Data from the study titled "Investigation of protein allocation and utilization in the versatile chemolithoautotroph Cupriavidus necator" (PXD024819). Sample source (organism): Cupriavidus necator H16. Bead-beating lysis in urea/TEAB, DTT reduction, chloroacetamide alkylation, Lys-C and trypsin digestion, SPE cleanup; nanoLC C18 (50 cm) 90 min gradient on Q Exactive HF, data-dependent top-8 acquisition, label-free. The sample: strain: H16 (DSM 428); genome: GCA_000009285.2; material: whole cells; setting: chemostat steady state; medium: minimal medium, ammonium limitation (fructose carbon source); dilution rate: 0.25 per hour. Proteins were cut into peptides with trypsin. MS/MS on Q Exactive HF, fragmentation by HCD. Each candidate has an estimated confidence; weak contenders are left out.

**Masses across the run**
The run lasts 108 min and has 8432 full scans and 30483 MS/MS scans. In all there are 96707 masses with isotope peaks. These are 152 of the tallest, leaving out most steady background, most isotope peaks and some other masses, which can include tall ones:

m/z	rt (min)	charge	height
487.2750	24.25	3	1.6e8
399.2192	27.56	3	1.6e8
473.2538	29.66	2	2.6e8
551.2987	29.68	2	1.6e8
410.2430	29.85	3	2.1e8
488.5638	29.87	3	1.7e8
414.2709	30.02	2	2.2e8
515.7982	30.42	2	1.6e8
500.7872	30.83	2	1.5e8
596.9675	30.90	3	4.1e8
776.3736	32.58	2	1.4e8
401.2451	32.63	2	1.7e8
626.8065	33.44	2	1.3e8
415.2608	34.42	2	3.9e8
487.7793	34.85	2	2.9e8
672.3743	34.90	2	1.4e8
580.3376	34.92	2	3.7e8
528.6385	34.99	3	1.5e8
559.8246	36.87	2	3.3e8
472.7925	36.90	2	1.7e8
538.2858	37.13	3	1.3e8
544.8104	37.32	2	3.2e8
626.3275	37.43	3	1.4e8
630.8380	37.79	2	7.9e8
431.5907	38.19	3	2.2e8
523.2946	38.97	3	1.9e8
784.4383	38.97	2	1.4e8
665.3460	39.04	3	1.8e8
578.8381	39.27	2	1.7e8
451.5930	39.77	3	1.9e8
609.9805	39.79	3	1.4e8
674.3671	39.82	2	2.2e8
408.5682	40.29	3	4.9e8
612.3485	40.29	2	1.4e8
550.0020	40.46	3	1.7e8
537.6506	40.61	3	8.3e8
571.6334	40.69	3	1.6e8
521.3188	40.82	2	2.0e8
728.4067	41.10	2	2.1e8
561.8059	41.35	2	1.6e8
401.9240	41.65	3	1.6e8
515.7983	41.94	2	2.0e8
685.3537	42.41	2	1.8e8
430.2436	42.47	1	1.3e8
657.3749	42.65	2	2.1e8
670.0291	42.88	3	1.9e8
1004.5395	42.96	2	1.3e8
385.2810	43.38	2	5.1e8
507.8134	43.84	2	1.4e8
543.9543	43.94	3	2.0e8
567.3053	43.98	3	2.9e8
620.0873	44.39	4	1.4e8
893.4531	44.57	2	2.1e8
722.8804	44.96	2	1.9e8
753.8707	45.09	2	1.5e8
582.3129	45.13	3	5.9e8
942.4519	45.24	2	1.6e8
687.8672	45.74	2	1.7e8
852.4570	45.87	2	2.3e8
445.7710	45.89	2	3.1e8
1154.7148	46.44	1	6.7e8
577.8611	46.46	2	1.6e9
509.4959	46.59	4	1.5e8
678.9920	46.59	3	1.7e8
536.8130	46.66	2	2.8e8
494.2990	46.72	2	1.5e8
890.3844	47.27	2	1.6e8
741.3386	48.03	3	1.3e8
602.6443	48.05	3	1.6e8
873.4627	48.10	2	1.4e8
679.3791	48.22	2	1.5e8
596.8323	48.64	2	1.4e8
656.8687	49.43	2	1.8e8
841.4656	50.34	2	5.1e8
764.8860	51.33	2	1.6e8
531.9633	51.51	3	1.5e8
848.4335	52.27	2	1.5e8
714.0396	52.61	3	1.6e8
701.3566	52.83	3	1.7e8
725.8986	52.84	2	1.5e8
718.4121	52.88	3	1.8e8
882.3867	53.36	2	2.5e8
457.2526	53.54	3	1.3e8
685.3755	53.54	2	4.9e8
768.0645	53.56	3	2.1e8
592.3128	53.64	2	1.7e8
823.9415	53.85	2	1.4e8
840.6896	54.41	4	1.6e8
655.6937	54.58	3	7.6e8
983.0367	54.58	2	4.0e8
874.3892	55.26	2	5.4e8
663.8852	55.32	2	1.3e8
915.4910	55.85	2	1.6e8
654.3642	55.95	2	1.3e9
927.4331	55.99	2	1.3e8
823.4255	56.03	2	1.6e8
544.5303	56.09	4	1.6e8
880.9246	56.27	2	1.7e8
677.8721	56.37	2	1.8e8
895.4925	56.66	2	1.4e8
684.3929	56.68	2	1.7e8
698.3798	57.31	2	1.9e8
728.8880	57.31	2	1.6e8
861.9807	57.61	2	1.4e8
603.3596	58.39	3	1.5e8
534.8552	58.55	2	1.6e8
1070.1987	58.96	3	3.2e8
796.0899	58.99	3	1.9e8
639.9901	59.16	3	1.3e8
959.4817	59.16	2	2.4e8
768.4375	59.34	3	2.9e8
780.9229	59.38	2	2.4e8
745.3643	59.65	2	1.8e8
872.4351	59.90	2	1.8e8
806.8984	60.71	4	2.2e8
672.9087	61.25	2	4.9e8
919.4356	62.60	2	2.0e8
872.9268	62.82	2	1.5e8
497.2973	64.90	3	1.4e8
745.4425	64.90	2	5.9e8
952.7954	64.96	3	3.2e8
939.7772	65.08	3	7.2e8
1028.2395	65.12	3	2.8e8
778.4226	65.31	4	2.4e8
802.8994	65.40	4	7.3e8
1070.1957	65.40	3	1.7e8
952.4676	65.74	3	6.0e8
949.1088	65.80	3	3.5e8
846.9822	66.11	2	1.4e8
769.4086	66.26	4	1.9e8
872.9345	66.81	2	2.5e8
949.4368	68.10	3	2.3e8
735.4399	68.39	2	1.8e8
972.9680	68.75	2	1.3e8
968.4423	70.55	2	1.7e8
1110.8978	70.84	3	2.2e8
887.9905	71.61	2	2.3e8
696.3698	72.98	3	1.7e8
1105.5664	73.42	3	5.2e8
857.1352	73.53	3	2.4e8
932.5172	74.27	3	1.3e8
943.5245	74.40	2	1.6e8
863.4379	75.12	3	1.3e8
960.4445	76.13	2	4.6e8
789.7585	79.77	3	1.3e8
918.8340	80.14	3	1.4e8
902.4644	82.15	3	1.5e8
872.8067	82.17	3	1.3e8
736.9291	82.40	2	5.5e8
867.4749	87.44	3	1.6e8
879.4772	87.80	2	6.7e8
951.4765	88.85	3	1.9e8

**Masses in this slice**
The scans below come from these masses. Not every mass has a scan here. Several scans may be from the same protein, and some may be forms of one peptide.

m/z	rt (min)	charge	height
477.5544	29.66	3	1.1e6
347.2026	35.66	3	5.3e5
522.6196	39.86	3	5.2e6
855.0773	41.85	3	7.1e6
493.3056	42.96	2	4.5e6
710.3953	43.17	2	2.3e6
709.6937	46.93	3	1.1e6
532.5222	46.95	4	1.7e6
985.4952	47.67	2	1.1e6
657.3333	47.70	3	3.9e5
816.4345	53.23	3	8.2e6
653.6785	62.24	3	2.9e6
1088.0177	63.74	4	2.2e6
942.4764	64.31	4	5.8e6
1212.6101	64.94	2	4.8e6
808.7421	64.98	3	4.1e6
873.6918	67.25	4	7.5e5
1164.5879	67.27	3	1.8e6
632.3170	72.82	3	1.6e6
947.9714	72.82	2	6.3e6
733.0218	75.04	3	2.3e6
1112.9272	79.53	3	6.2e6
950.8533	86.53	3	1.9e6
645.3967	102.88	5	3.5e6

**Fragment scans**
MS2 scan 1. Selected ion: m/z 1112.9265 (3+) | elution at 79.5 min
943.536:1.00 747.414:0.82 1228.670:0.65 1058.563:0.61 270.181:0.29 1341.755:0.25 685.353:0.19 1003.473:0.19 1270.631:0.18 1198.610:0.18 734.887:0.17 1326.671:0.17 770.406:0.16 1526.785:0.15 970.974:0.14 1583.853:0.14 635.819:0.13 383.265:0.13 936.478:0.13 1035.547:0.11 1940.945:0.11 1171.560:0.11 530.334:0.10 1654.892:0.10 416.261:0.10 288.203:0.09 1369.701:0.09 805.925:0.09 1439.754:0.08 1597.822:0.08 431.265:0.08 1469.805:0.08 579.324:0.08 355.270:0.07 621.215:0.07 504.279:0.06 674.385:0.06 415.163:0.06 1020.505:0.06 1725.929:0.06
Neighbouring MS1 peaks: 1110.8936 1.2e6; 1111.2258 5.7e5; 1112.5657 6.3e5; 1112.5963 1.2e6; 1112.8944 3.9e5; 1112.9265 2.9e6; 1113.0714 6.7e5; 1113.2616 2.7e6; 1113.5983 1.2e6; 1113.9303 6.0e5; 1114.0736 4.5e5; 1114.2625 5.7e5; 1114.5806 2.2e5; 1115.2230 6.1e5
Top hit: VVALFGDDADPAVVVAAAANQLGIDPVPAYQLR via the M+1 peak (prob. 99%)
Protein: Ribosomal protein L11 methyltransferase (prmA, Q0K6X3)
Fragment ions:
- 288.203: y2
- 416.261: y3
- 579.324: y4
- 747.414: y6
- 943.536: y8
- 1058.563: y9
- 1228.670: y11
- 1341.755: y12
- 1469.805: y13
- 1583.853: y14
- 1654.892: y15
- 1725.929: y16
- 270.181: b3
- 383.265: b4
- 530.334: b5
- 1003.473: b10
- 1171.560: b12
- 1270.631: b13
- 1369.701: b14
- 355.270: a4
- 431.265: VALF internal

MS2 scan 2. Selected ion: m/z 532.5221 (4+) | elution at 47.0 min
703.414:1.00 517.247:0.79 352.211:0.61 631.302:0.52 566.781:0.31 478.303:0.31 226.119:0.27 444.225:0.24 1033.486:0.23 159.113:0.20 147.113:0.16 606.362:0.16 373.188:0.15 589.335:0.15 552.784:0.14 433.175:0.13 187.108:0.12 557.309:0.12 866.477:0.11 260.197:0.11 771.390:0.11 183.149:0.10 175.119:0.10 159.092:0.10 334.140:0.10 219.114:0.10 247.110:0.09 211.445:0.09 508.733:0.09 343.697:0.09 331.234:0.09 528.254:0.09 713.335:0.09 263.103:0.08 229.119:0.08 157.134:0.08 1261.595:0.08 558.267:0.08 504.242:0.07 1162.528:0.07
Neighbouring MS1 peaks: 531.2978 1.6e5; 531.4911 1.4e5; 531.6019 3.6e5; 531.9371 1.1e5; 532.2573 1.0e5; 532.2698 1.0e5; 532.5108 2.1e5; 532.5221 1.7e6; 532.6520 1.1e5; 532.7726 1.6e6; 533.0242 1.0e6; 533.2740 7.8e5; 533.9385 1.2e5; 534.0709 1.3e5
Top hit: KRDWANFDVEYPQFALK (prob. 99%)
Protein: Lytic transglycosylase domain-containing protein (H16_A0250, Q0KF19)
Fragment ions:
- 147.113: y1
- 260.197: y2
- 331.234: y3
- 478.303: y4
- 606.362: y5
- 703.414: y6
- 352.211: y6++
- 866.477: y7
- 771.390: b6
- 1033.486: b8
- 517.247: b8++
- 566.781: b9++
- 1261.595: b10
- 631.302: b10++
- 589.335: y5-NH3
- 343.697: y6-NH3++
- 508.733: b8-NH3++
- 558.267: b9-NH3++
- 219.114: FA internal
- 226.119: PQ internal
- 229.119: VE internal
- 263.103: FD internal
- 373.188: PQF internal
- 444.225: PQFA internal
- 557.309: PQFAL internal
- 159.092: imm. W

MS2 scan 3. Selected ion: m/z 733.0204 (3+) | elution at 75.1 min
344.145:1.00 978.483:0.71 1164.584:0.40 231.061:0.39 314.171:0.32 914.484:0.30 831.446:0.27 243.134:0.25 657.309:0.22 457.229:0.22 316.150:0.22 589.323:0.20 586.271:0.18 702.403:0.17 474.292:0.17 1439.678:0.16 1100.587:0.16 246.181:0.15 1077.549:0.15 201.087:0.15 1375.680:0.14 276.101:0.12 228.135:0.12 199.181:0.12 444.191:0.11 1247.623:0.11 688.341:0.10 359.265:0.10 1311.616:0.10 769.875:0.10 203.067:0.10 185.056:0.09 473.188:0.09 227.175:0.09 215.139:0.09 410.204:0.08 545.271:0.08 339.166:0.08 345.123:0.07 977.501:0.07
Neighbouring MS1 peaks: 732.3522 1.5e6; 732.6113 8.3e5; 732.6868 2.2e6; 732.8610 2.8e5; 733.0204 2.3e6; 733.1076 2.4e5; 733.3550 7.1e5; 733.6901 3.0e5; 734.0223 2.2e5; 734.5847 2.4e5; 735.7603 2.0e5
Top hit: no peptide assigned

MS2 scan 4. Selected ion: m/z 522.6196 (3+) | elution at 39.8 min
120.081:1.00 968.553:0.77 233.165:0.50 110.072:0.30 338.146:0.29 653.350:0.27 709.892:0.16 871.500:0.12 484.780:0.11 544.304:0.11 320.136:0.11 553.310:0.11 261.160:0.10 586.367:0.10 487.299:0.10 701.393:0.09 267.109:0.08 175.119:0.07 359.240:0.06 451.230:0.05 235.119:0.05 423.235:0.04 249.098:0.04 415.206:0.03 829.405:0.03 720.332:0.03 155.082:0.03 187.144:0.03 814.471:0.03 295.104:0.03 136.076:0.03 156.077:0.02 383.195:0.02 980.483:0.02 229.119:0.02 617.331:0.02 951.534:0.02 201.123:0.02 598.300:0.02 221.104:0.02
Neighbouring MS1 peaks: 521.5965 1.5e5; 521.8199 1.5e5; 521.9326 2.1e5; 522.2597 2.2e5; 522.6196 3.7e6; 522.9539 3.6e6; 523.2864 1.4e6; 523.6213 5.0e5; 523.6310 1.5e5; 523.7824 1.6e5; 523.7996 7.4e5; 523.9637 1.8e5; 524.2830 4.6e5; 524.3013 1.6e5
Top hit: FLAEHPGIDVQALR (prob. 99%)
Protein: Dual-action ribosomal maturation protein DarP (darP, Q0K886)
Fragment ions:
- 175.119: y1
- 359.240: y3
- 487.299: y4
- 586.367: y5
- 701.393: y6
- 814.471: y7
- 871.500: y8
- 968.553: y9
- 484.780: y9++
- 553.310: y10++
- 653.350: y12++
- 709.892: y13++
- 261.160: b2
- 598.300: b5
- 980.483: b9
- 951.534: y9-NH3
- 544.304: y10-H2O++
- 233.165: a2
- 155.082: PG internal
- 201.123: ID-CO internal
- 229.119: ID internal
- 235.119: HP internal
- 249.098: EH-H2O internal
- 267.109: EH internal
- 320.136: AEH-H2O internal
- 338.146: AEH internal
- 383.195: PGID internal
- 451.230: LAEH internal
- 110.072: imm. H
- 120.081: imm. F

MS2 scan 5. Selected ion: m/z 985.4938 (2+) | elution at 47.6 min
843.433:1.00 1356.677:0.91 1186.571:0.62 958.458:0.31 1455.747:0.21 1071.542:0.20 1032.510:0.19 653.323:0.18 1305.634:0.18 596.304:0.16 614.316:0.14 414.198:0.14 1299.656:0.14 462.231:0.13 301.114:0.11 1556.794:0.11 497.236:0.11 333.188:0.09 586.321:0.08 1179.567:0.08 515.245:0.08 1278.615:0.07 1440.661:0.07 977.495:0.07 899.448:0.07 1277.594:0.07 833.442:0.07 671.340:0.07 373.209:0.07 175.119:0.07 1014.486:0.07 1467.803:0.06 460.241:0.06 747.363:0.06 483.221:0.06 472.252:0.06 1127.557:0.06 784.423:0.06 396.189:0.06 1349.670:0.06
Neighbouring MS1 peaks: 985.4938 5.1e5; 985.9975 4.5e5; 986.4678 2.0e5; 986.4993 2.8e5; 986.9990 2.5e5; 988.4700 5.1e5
Top hit: LGAGDTVGIDIDPNAVEASR (prob. 99%)
Protein: Ribosomal protein L11 methyltransferase (prmA, Q0K6X3)
Fragment ions:
- 175.119: y1
- 333.188: y3
- 462.231: y4
- 843.433: y8
- 958.458: y9
- 1071.542: y10
- 1186.571: y11
- 1299.656: y12
- 1356.677: y13
- 1455.747: y14
- 1556.794: y15
- 414.198: b5
- 515.245: b6
- 614.316: b7
- 671.340: b8
- 784.423: b9
- 899.448: b10
- 1127.557: b12
- 396.189: b5-H2O
- 497.236: b6-H2O
- 596.304: b7-H2O
- 653.323: b8-H2O
- 586.321: a7
- 301.114: GAGD internal

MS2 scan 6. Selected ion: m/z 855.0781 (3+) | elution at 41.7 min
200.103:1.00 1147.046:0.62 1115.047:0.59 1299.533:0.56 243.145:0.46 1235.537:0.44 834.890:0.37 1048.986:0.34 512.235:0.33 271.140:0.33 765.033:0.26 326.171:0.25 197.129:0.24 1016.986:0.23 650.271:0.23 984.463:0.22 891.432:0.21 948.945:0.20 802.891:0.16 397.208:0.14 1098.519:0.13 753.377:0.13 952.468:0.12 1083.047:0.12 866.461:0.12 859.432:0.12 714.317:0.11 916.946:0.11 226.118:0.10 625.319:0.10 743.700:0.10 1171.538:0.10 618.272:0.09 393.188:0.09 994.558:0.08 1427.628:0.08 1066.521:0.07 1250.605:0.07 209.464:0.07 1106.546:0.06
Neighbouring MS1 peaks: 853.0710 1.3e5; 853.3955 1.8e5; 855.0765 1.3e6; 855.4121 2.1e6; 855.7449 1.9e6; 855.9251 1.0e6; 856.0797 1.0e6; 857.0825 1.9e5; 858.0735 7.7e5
Top hit: unknown

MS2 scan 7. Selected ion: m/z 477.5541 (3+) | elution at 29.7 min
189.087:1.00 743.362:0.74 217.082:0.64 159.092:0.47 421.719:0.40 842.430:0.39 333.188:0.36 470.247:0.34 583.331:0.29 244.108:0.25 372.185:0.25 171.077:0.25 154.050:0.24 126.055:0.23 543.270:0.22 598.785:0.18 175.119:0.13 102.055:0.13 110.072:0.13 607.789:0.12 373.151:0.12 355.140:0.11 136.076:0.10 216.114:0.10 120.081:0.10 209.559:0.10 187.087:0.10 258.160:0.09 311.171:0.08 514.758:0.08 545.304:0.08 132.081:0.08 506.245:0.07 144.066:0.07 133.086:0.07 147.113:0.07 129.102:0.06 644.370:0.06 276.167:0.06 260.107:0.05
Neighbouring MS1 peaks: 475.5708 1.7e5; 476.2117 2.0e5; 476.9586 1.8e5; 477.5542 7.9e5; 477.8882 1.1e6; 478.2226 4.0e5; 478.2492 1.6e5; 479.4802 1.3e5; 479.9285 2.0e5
Top hit: SEEGWVC(cam)LHGTR (prob. 99%)
Protein: Ribosomal protein L11 methyltransferase (prmA, Q0K6X3)
Fragment ions:
- 175.119: y1
- 276.167: y2
- 333.188: y3
- 470.247: y4
- 583.331: y5
- 743.362: y6
- 372.185: y6++
- 842.430: y7
- 421.719: y7++
- 514.758: y8++
- 543.270: y9++
- 607.789: y10++
- 217.082: b2
- 506.245: y8-NH3++
- 598.785: y10-H2O++
- 189.087: a2
- 216.114: GW-CO internal
- 244.108: GW internal
- 260.107: VC(cam) internal
- 355.140: EGW-H2O internal
- 373.151: EGW internal
- 102.055: imm. E
- 110.072: imm. H
- 159.092: imm. W

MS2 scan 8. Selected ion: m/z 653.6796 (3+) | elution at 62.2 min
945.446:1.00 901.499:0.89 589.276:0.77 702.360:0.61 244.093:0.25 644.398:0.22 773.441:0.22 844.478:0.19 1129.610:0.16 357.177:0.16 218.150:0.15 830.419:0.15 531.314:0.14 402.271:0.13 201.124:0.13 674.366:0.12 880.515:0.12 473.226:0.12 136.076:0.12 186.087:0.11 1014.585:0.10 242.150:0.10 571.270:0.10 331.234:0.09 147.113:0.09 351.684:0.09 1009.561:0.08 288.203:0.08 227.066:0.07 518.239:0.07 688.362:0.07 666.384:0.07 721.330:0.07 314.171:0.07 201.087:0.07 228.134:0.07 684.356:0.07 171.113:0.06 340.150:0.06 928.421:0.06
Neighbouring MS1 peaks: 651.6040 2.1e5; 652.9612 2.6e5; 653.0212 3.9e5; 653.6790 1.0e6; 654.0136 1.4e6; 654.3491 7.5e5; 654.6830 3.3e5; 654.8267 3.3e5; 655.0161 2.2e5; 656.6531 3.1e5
Top hit: REMTALQDLGAELEALAK (prob. 99%)
Protein: Dual-action ribosomal maturation protein DarP (darP, Q0K886)
Fragment ions:
- 147.113: y1
- 218.150: y2
- 331.234: y3
- 402.271: y4
- 531.314: y5
- 644.398: y6
- 773.441: y7
- 844.478: y8
- 901.499: y9
- 1014.585: y10
- 1129.610: y11
- 518.239: b4
- 589.276: b5
- 702.360: b6
- 351.684: b6++
- 830.419: b7
- 945.446: b8
- 473.226: b8++
- 201.124: y2-NH3
- 571.270: b5-H2O
- 684.356: b6-H2O
- 928.421: b8-NH3
- 674.366: a6
- 171.113: LG internal
- 201.087: AE internal
- 242.150: LQ internal
- 244.093: QD internal
- 314.171: AEL internal
- 357.177: LQD internal

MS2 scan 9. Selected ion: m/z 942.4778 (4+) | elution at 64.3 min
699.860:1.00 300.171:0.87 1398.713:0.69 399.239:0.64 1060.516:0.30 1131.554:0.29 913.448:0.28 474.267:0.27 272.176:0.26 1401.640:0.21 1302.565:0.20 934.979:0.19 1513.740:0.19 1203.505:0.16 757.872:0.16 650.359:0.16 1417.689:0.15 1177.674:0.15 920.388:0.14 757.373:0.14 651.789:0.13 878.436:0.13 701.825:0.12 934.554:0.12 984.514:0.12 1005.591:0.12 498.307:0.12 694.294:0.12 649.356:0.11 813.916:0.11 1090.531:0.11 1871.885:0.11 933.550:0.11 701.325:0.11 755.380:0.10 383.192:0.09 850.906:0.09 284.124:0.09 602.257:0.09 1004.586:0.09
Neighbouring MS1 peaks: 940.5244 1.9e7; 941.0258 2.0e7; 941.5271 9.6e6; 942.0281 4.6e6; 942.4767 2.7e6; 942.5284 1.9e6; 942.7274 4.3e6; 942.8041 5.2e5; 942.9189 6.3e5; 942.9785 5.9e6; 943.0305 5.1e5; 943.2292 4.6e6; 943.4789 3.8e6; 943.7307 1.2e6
Top hit: IWVVPSWHDAPEPDAVVLELDPGLAFGTGSHPTTR (prob. 99%)
Protein: Ribosomal protein L11 methyltransferase (prmA, Q0K6X3)
Fragment ions:
- 474.267: y4
- 755.380: y7
- 913.448: y9
- 1060.516: y10
- 1131.554: y11
- 1398.713: y14
- 699.860: y14++
- 1513.740: y15
- 757.373: y15++
- 813.916: y16++
- 878.436: y17++
- 934.979: y18++
- 984.514: y19++
- 1090.531: y31+++
- 300.171: b2
- 399.239: b3
- 498.307: b4
- 1417.689: b12
- 757.872: b13++
- 850.906: b15++
- 272.176: a2
- 284.124: DAP internal
- 383.192: PDAV internal
- 694.294: PSWHDA internal

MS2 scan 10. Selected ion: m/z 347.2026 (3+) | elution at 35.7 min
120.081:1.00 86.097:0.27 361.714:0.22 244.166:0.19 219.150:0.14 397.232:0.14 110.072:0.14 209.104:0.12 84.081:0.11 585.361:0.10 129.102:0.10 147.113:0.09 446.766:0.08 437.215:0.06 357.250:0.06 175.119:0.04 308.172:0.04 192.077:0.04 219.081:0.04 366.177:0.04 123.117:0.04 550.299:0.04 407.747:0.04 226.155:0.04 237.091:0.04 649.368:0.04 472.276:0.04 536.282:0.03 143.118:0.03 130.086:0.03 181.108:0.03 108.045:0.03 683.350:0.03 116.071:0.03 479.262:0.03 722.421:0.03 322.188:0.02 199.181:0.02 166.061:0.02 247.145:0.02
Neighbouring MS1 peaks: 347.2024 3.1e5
Top hit: FVAHLDLPK (prob. 99%)
Protein: DNA helicase RecQ (cQ, Q0K608)
Fragment ions:
- 147.113: y1
- 244.166: y2
- 357.250: y3
- 472.276: y4
- 585.361: y5
- 722.421: y6
- 361.714: y6++
- 397.232: y7++
- 446.766: y8++
- 247.145: b2
- 683.350: b6
- 129.102: y1-H2O
- 130.086: y1-NH3
- 226.155: y2-H2O
- 219.150: a2
- 181.108: AH-CO internal
- 209.104: AH internal
- 308.172: VAH internal
- 322.188: AHL internal
- 366.177: HLD internal
- 437.215: AHLD internal
- 479.262: HLDL internal
- 84.081: imm. K-NH3
- 86.097: imm. L/I
- 110.072: imm. H
- 120.081: imm. F

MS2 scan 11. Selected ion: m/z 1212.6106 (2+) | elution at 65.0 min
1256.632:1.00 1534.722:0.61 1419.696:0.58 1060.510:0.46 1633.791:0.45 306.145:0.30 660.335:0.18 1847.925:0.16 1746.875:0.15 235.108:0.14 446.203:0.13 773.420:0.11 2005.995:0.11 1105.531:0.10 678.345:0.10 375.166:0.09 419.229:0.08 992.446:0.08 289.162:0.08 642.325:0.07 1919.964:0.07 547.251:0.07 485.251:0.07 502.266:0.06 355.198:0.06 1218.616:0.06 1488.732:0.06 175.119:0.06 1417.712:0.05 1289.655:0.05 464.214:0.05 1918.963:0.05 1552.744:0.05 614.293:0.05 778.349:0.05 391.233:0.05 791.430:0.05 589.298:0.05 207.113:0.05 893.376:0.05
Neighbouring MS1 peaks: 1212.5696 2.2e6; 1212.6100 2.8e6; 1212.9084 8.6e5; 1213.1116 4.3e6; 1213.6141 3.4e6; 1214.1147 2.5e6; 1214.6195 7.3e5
Top hit: AYAISATLVDYPVPSYVEYFR (prob. 99%)
Protein: Lytic transglycosylase domain-containing protein (H16_A0250, Q0KF19)
Fragment ions:
- 175.119: y1
- 485.251: y3
- 614.293: y4
- 1060.510: y8
- 1256.632: y10
- 1419.696: y11
- 1534.722: y12
- 1633.791: y13
- 1746.875: y14
- 1847.925: y15
- 1918.963: y16
- 2005.995: y17
- 235.108: b2
- 306.145: b3
- 419.229: b4
- 678.345: b7
- 791.430: b8
- 660.335: b7-H2O
- 773.420: b8-H2O
- 207.113: a2
- 391.233: a4
- 1919.964: y16 isotope

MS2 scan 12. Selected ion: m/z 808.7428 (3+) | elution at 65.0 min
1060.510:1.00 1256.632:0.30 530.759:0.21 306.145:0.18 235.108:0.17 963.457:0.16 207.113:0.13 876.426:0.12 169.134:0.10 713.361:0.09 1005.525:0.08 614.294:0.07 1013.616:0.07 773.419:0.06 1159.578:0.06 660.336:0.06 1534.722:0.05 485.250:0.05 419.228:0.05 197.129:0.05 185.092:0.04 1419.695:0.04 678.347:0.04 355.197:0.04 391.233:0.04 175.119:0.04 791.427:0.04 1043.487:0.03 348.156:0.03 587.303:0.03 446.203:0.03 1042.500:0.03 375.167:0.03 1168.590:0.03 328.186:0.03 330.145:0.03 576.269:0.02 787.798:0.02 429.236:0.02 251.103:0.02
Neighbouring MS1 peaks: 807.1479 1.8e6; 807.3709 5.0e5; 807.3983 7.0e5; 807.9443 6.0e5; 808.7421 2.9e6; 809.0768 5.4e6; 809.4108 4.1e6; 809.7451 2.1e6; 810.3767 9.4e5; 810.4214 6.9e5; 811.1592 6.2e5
Same neutral mass as scan 11, at another charge and at about the same time. Recurring here: that scan's b8, y1, y3, y4, y8, y10, y11 and y12.
Top hit: AYAISATLVDYPVPSYVEYFR (prob. 99%)
Protein: Lytic transglycosylase domain-containing protein (H16_A0250, Q0KF19)
Fragment ions:
- 175.119: y1
- 485.250: y3
- 614.294: y4
- 713.361: y5
- 876.426: y6
- 963.457: y7
- 1060.510: y8
- 530.759: y8++
- 1159.578: y9
- 1256.632: y10
- 1419.695: y11
- 1534.722: y12
- 235.108: b2
- 306.145: b3
- 419.228: b4
- 678.347: b7
- 791.427: b8
- 1005.525: b10
- 1168.590: b11
- 1042.500: y8-H2O
- 1043.487: y8-NH3
- 660.336: b7-H2O
- 773.419: b8-H2O
- 207.113: a2
- 391.233: a4
- 169.134: PV-CO internal
- 185.092: PS internal
- 197.129: PV internal
- 251.103: SY internal
- 328.186: LVD internal
- 330.145: PSY-H2O internal
- 348.156: PSY internal
- 429.236: TLVD internal
- 576.269: PSYVE internal

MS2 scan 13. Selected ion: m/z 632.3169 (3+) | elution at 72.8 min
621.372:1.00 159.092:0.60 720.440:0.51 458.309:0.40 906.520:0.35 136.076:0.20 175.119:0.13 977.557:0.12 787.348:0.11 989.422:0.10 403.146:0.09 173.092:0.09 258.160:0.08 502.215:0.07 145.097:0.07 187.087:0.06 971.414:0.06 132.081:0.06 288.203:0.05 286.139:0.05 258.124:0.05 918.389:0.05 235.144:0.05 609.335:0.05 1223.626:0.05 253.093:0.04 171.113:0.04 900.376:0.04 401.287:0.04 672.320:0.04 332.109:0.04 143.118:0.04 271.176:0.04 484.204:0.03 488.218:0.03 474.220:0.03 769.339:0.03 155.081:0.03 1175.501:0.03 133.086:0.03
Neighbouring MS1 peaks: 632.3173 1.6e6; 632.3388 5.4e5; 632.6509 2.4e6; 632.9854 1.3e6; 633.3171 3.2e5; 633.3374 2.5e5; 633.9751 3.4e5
Top hit: ATDDVGLDMAWVYGLIR (prob. 99%)
Protein: Lytic transglycosylase domain-containing protein (H16_A0250, Q0KF19)
Fragment ions:
- 175.119: y1
- 288.203: y2
- 401.287: y3
- 458.309: y4
- 621.372: y5
- 720.440: y6
- 906.520: y7
- 977.557: y8
- 1223.626: y10
- 173.092: b2
- 403.146: b4
- 502.215: b5
- 672.320: b7
- 787.348: b8
- 918.389: b9
- 989.422: b10
- 1175.501: b11
- 271.176: y2-NH3
- 155.081: b2-H2O
- 484.204: b5-H2O
- 769.339: b8-H2O
- 900.376: b9-H2O
- 971.414: b10-H2O
- 145.097: a2
- 474.220: a5
- 143.118: GL-CO internal
- 171.113: GL internal
- 258.124: AW internal
- 286.139: GLD internal
- 332.109: TDD internal
- 136.076: imm. Y
- 159.092: imm. W

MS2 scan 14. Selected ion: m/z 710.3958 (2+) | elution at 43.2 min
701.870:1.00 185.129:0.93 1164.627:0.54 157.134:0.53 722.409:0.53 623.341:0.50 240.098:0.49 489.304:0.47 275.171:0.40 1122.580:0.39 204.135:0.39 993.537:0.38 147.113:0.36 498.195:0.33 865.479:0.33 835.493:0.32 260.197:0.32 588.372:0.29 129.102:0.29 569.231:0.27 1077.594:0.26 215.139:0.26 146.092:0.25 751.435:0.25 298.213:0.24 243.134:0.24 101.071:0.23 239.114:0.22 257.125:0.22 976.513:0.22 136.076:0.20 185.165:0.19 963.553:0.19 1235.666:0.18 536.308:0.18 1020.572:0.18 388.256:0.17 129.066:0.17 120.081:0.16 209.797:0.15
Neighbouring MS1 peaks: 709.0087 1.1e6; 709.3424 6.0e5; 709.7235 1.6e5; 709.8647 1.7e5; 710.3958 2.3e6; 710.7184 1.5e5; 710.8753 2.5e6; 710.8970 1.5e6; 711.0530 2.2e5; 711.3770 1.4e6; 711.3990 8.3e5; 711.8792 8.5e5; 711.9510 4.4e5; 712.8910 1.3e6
Top hit: LALEQNYVTLAGK (prob. 99%)
Protein: Lytic transglycosylase domain-containing protein (H16_A0250, Q0KF19)
Fragment ions:
- 147.113: y1
- 204.135: y2
- 275.171: y3
- 388.256: y4
- 489.304: y5
- 588.372: y6
- 751.435: y7
- 865.479: y8
- 993.537: y9
- 1122.580: y10
- 1235.666: y11
- 185.129: b2
- 298.213: b3
- 129.102: y1-H2O
- 976.513: y9-NH3
- 157.134: a2
- 129.066: AG internal
- 215.139: TL internal
- 243.134: LE internal
- 101.071: imm. Q
- 136.076: imm. Y
Likely also present: QQSGGGAIVSFELK [z=2] - b2 257.125, y2 260.197, y4 536.308, y5 623.341, y6 722.409, y7 835.493, y9 963.553, y10 1020.572, y11 1077.594, y12 1164.627

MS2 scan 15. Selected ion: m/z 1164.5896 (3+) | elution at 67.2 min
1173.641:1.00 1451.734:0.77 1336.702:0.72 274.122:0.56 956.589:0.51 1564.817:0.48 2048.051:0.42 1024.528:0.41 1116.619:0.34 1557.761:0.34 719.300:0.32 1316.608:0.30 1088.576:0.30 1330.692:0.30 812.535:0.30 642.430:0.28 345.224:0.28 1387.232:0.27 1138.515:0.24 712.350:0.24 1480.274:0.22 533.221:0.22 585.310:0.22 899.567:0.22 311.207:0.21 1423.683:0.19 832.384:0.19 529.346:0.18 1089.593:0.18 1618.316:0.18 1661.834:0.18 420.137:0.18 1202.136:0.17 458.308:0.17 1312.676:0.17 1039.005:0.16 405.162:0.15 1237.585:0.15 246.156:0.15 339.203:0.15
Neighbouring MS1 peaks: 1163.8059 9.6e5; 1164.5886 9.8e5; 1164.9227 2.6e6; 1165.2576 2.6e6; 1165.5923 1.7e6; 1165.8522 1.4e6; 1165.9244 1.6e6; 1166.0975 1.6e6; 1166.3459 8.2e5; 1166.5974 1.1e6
Top hit: LC(cam)MQWLEQNLKPGETVLDYGC(cam)GSGILAIVAR (prob. 99%)
Protein: Ribosomal protein L11 methyltransferase (prmA, Q0K6X3)
Fragment ions:
- 246.156: y2
- 345.224: y3
- 458.308: y4
- 529.346: y5
- 642.430: y6
- 812.535: y8
- 899.567: y9
- 956.589: y10
- 1116.619: y11
- 1173.641: y12
- 1336.702: y13
- 1451.734: y14
- 1564.817: y15
- 2048.051: y20
- 1024.528: y20++
- 1088.576: y21++
- 1202.136: y23++
- 1330.692: y25++
- 1387.232: y26++
- 1480.274: y27++
- 274.122: b2
- 405.162: b3
- 533.221: b4
- 719.300: b5
- 832.384: b6
- 1316.608: b10
- 420.137: C(cam)MQ internal

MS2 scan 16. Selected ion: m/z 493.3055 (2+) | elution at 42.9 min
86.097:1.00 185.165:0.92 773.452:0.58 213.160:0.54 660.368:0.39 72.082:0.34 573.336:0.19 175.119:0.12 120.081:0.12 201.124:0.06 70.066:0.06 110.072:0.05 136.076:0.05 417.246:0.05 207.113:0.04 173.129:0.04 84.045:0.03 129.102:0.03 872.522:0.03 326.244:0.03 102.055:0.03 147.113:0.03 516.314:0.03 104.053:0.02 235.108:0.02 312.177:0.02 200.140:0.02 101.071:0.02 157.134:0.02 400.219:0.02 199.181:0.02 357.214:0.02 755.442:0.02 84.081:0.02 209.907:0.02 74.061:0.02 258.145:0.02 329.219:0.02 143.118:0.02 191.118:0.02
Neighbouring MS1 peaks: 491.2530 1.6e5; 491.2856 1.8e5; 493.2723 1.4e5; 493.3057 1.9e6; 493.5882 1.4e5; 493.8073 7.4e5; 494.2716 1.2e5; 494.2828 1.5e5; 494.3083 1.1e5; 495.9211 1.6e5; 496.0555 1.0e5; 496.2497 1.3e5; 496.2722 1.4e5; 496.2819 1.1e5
Top hit: LVLSGVLER (prob. 99%)
Protein: Ribosomal protein L11 methyltransferase (prmA, Q0K6X3)
Fragment ions:
- 175.119: y1
- 417.246: y3
- 516.314: y4
- 573.336: y5
- 660.368: y6
- 773.452: y7
- 872.522: y8
- 213.160: b2
- 326.244: b3
- 400.219: y3-NH3
- 755.442: y7-H2O
- 185.165: a2
- 173.129: LS-CO internal
- 201.124: LS internal
- 258.145: LSG internal
- 357.214: VLSG internal
- 72.082: imm. V
- 84.045: imm. E-H2O
- 86.097: imm. L/I
- 102.055: imm. E

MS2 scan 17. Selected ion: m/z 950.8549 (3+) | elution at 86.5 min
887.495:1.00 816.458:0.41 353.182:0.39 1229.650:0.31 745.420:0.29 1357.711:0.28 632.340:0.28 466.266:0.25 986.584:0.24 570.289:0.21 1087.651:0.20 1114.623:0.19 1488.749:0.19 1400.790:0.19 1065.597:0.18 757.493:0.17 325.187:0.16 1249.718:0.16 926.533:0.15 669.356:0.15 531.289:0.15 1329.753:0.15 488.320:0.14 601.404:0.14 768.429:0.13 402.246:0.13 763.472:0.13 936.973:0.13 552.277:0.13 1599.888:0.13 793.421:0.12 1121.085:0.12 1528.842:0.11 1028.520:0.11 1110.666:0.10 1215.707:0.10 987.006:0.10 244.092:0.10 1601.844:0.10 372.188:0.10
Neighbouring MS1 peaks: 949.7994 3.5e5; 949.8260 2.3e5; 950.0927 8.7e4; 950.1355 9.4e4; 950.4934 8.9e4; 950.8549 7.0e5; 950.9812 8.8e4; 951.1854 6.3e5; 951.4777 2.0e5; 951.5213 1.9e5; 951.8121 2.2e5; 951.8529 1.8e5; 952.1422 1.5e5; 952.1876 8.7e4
Top hit: AGDGVGIVVSPLIALMQDQVAALTEAGVR (prob. 99%)
Protein: DNA helicase RecQ (cQ, Q0K608)
Fragment ions:
- 402.246: y4
- 531.289: y5
- 632.340: y6
- 745.420: y7
- 816.458: y8
- 887.495: y9
- 1114.623: y11
- 1229.650: y12
- 1357.711: y13
- 1488.749: y14
- 1601.844: y15
- 244.092: b3
- 570.289: b7
- 669.356: b8
- 768.429: b9
- 1065.597: b12
- 1249.718: b14
- 552.277: b7-H2O

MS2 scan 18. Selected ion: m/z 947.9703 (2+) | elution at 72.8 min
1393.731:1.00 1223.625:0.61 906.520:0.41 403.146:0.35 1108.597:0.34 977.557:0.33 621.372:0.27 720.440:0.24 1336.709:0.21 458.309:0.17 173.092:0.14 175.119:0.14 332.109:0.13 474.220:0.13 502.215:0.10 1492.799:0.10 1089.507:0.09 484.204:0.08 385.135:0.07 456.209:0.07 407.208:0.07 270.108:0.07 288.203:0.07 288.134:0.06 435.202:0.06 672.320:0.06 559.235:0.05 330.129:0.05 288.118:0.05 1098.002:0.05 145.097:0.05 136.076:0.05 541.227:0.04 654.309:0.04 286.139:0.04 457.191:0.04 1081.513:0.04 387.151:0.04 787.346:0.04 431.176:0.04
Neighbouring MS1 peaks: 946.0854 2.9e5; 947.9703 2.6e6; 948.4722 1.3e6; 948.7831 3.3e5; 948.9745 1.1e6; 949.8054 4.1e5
Same neutral mass as scan 13, in a different charge state and at about the same time. Recurring here: scan 13's y1, y2, y4, y5, y6, y7, y8 and y10.
Top hit: ATDDVGLDMAWVYGLIR (prob. 99%)
Protein: Lytic transglycosylase domain-containing protein (H16_A0250, Q0KF19)
Fragment ions:
- 175.119: y1
- 288.203: y2
- 458.309: y4
- 621.372: y5
- 720.440: y6
- 906.520: y7
- 977.557: y8
- 1108.597: y9
- 1223.625: y10
- 1336.709: y11
- 1393.731: y12
- 1492.799: y13
- 173.092: b2
- 288.118: b3
- 403.146: b4
- 502.215: b5
- 559.235: b6
- 672.320: b7
- 787.346: b8
- 270.108: b3-H2O
- 385.135: b4-H2O
- 484.204: b5-H2O
- 541.227: b6-H2O
- 654.309: b7-H2O
- 145.097: a2
- 474.220: a5
- 286.139: GLD internal
- 330.129: DDV internal
- 332.109: TDD internal
- 387.151: DDVG internal
- 431.176: TDDV internal
- 136.076: imm. Y

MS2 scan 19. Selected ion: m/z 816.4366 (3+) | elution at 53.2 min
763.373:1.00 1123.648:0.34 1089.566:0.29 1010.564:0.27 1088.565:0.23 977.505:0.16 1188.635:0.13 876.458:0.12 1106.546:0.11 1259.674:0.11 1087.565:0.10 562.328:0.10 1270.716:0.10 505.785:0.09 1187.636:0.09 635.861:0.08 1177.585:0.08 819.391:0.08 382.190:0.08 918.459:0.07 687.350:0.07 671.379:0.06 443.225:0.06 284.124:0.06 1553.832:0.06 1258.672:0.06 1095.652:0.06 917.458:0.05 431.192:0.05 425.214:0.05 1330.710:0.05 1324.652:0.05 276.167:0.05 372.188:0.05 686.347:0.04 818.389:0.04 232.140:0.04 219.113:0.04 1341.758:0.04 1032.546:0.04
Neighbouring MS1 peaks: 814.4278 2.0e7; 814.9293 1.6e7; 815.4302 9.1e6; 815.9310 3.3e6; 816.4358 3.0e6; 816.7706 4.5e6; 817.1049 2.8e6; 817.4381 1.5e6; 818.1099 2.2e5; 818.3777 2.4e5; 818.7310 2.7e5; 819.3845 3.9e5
Top hit: STLVRPVEGAIFAETIPFNETR (prob. 90%)
Protein: Lytic transglycosylase domain-containing protein (H16_A0250, Q0KF19)
Fragment ions:
- 276.167: y2
- 763.373: y6
- 382.190: y6++
- 876.458: y7
- 977.505: y8
- 1106.546: y9
- 1177.585: y10
- 1324.652: y11
- 1010.564: b10
- 505.785: b10++
- 1123.648: b11
- 562.328: b11++
- 1270.716: b12
- 635.861: b12++
- 1341.758: b13
- 671.379: b13++
- 1553.832: b15-H2O
- 1095.652: a11
- 219.113: FA internal

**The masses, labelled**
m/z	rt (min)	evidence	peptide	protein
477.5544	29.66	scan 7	SEEGWVC(cam)LHGTR	prmA
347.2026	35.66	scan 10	FVAHLDLPK	DNA helicase RecQ (Q0K608)
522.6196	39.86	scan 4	FLAEHPGIDVQALR	darP
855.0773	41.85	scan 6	no label	-
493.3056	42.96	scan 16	LVLSGVLER	prmA
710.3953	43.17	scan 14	LALEQNYVTLAGK	Lytic transglycosylase domain-containing protein (Q0KF19)
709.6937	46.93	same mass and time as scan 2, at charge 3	KRDWANFDVEYPQFALK	Lytic transglycosylase domain-containing protein (Q0KF19)
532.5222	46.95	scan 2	KRDWANFDVEYPQFALK	Lytic transglycosylase domain-containing protein (Q0KF19)
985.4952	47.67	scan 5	LGAGDTVGIDIDPNAVEASR	prmA
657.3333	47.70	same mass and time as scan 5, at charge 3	LGAGDTVGIDIDPNAVEASR	prmA
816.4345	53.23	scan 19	STLVRPVEGAIFAETIPFNETR	Lytic transglycosylase domain-containing protein (Q0KF19)
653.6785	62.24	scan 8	REMTALQDLGAELEALAK	darP
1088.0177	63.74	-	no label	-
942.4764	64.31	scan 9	IWVVPSWHDAPEPDAVVLELDPGLAFGTGSHPTTR	prmA
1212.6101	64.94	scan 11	AYAISATLVDYPVPSYVEYFR	Lytic transglycosylase domain-containing protein (Q0KF19)
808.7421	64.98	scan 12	AYAISATLVDYPVPSYVEYFR	Lytic transglycosylase domain-containing protein (Q0KF19)
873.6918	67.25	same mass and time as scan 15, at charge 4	LC(cam)MQWLEQNLKPGETVLDYGC(cam)GSGILAIVAR	prmA
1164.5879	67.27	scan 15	LC(cam)MQWLEQNLKPGETVLDYGC(cam)GSGILAIVAR	prmA
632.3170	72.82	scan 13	ATDDVGLDMAWVYGLIR	Lytic transglycosylase domain-containing protein (Q0KF19)
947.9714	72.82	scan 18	ATDDVGLDMAWVYGLIR	Lytic transglycosylase domain-containing protein (Q0KF19)
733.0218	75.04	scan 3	no label	-
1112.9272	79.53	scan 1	VVALFGDDADPAVVVAAAANQLGIDPVPAYQLR via the M+1 peak	prmA
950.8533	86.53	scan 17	AGDGVGIVVSPLIALMQDQVAALTEAGVR	DNA helicase RecQ (Q0K608)
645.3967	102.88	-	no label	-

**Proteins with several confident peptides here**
- Scans 1, 5, 7, 9, 15 and 16: 6 peptides of Ribosomal protein L11 methyltransferase (prmA, Q0K6X3). These scans cover residues 63-95, 119-184, 186-205, 257-265 and 285-296 of its 300 residues.
- Scans 2, 11, 12, 13, 14, 18 and 19: 5 peptides of Lytic transglycosylase domain-containing protein (H16_A0250, Q0KF19). These scans cover residues 67-87, 135-151, 213-225, 484-500 and 587-608 of its 650 residues.
- Scans 4 and 8: 2 peptides of Dual-action ribosomal maturation protein DarP (darP, Q0K886). These scans cover residues 37-54 and 142-155 of its 206 residues.
- Scans 10 and 17: 2 peptides of DNA helicase RecQ (cQ, Q0K608). These scans cover residues 58-86 and 308-316 of its 615 residues.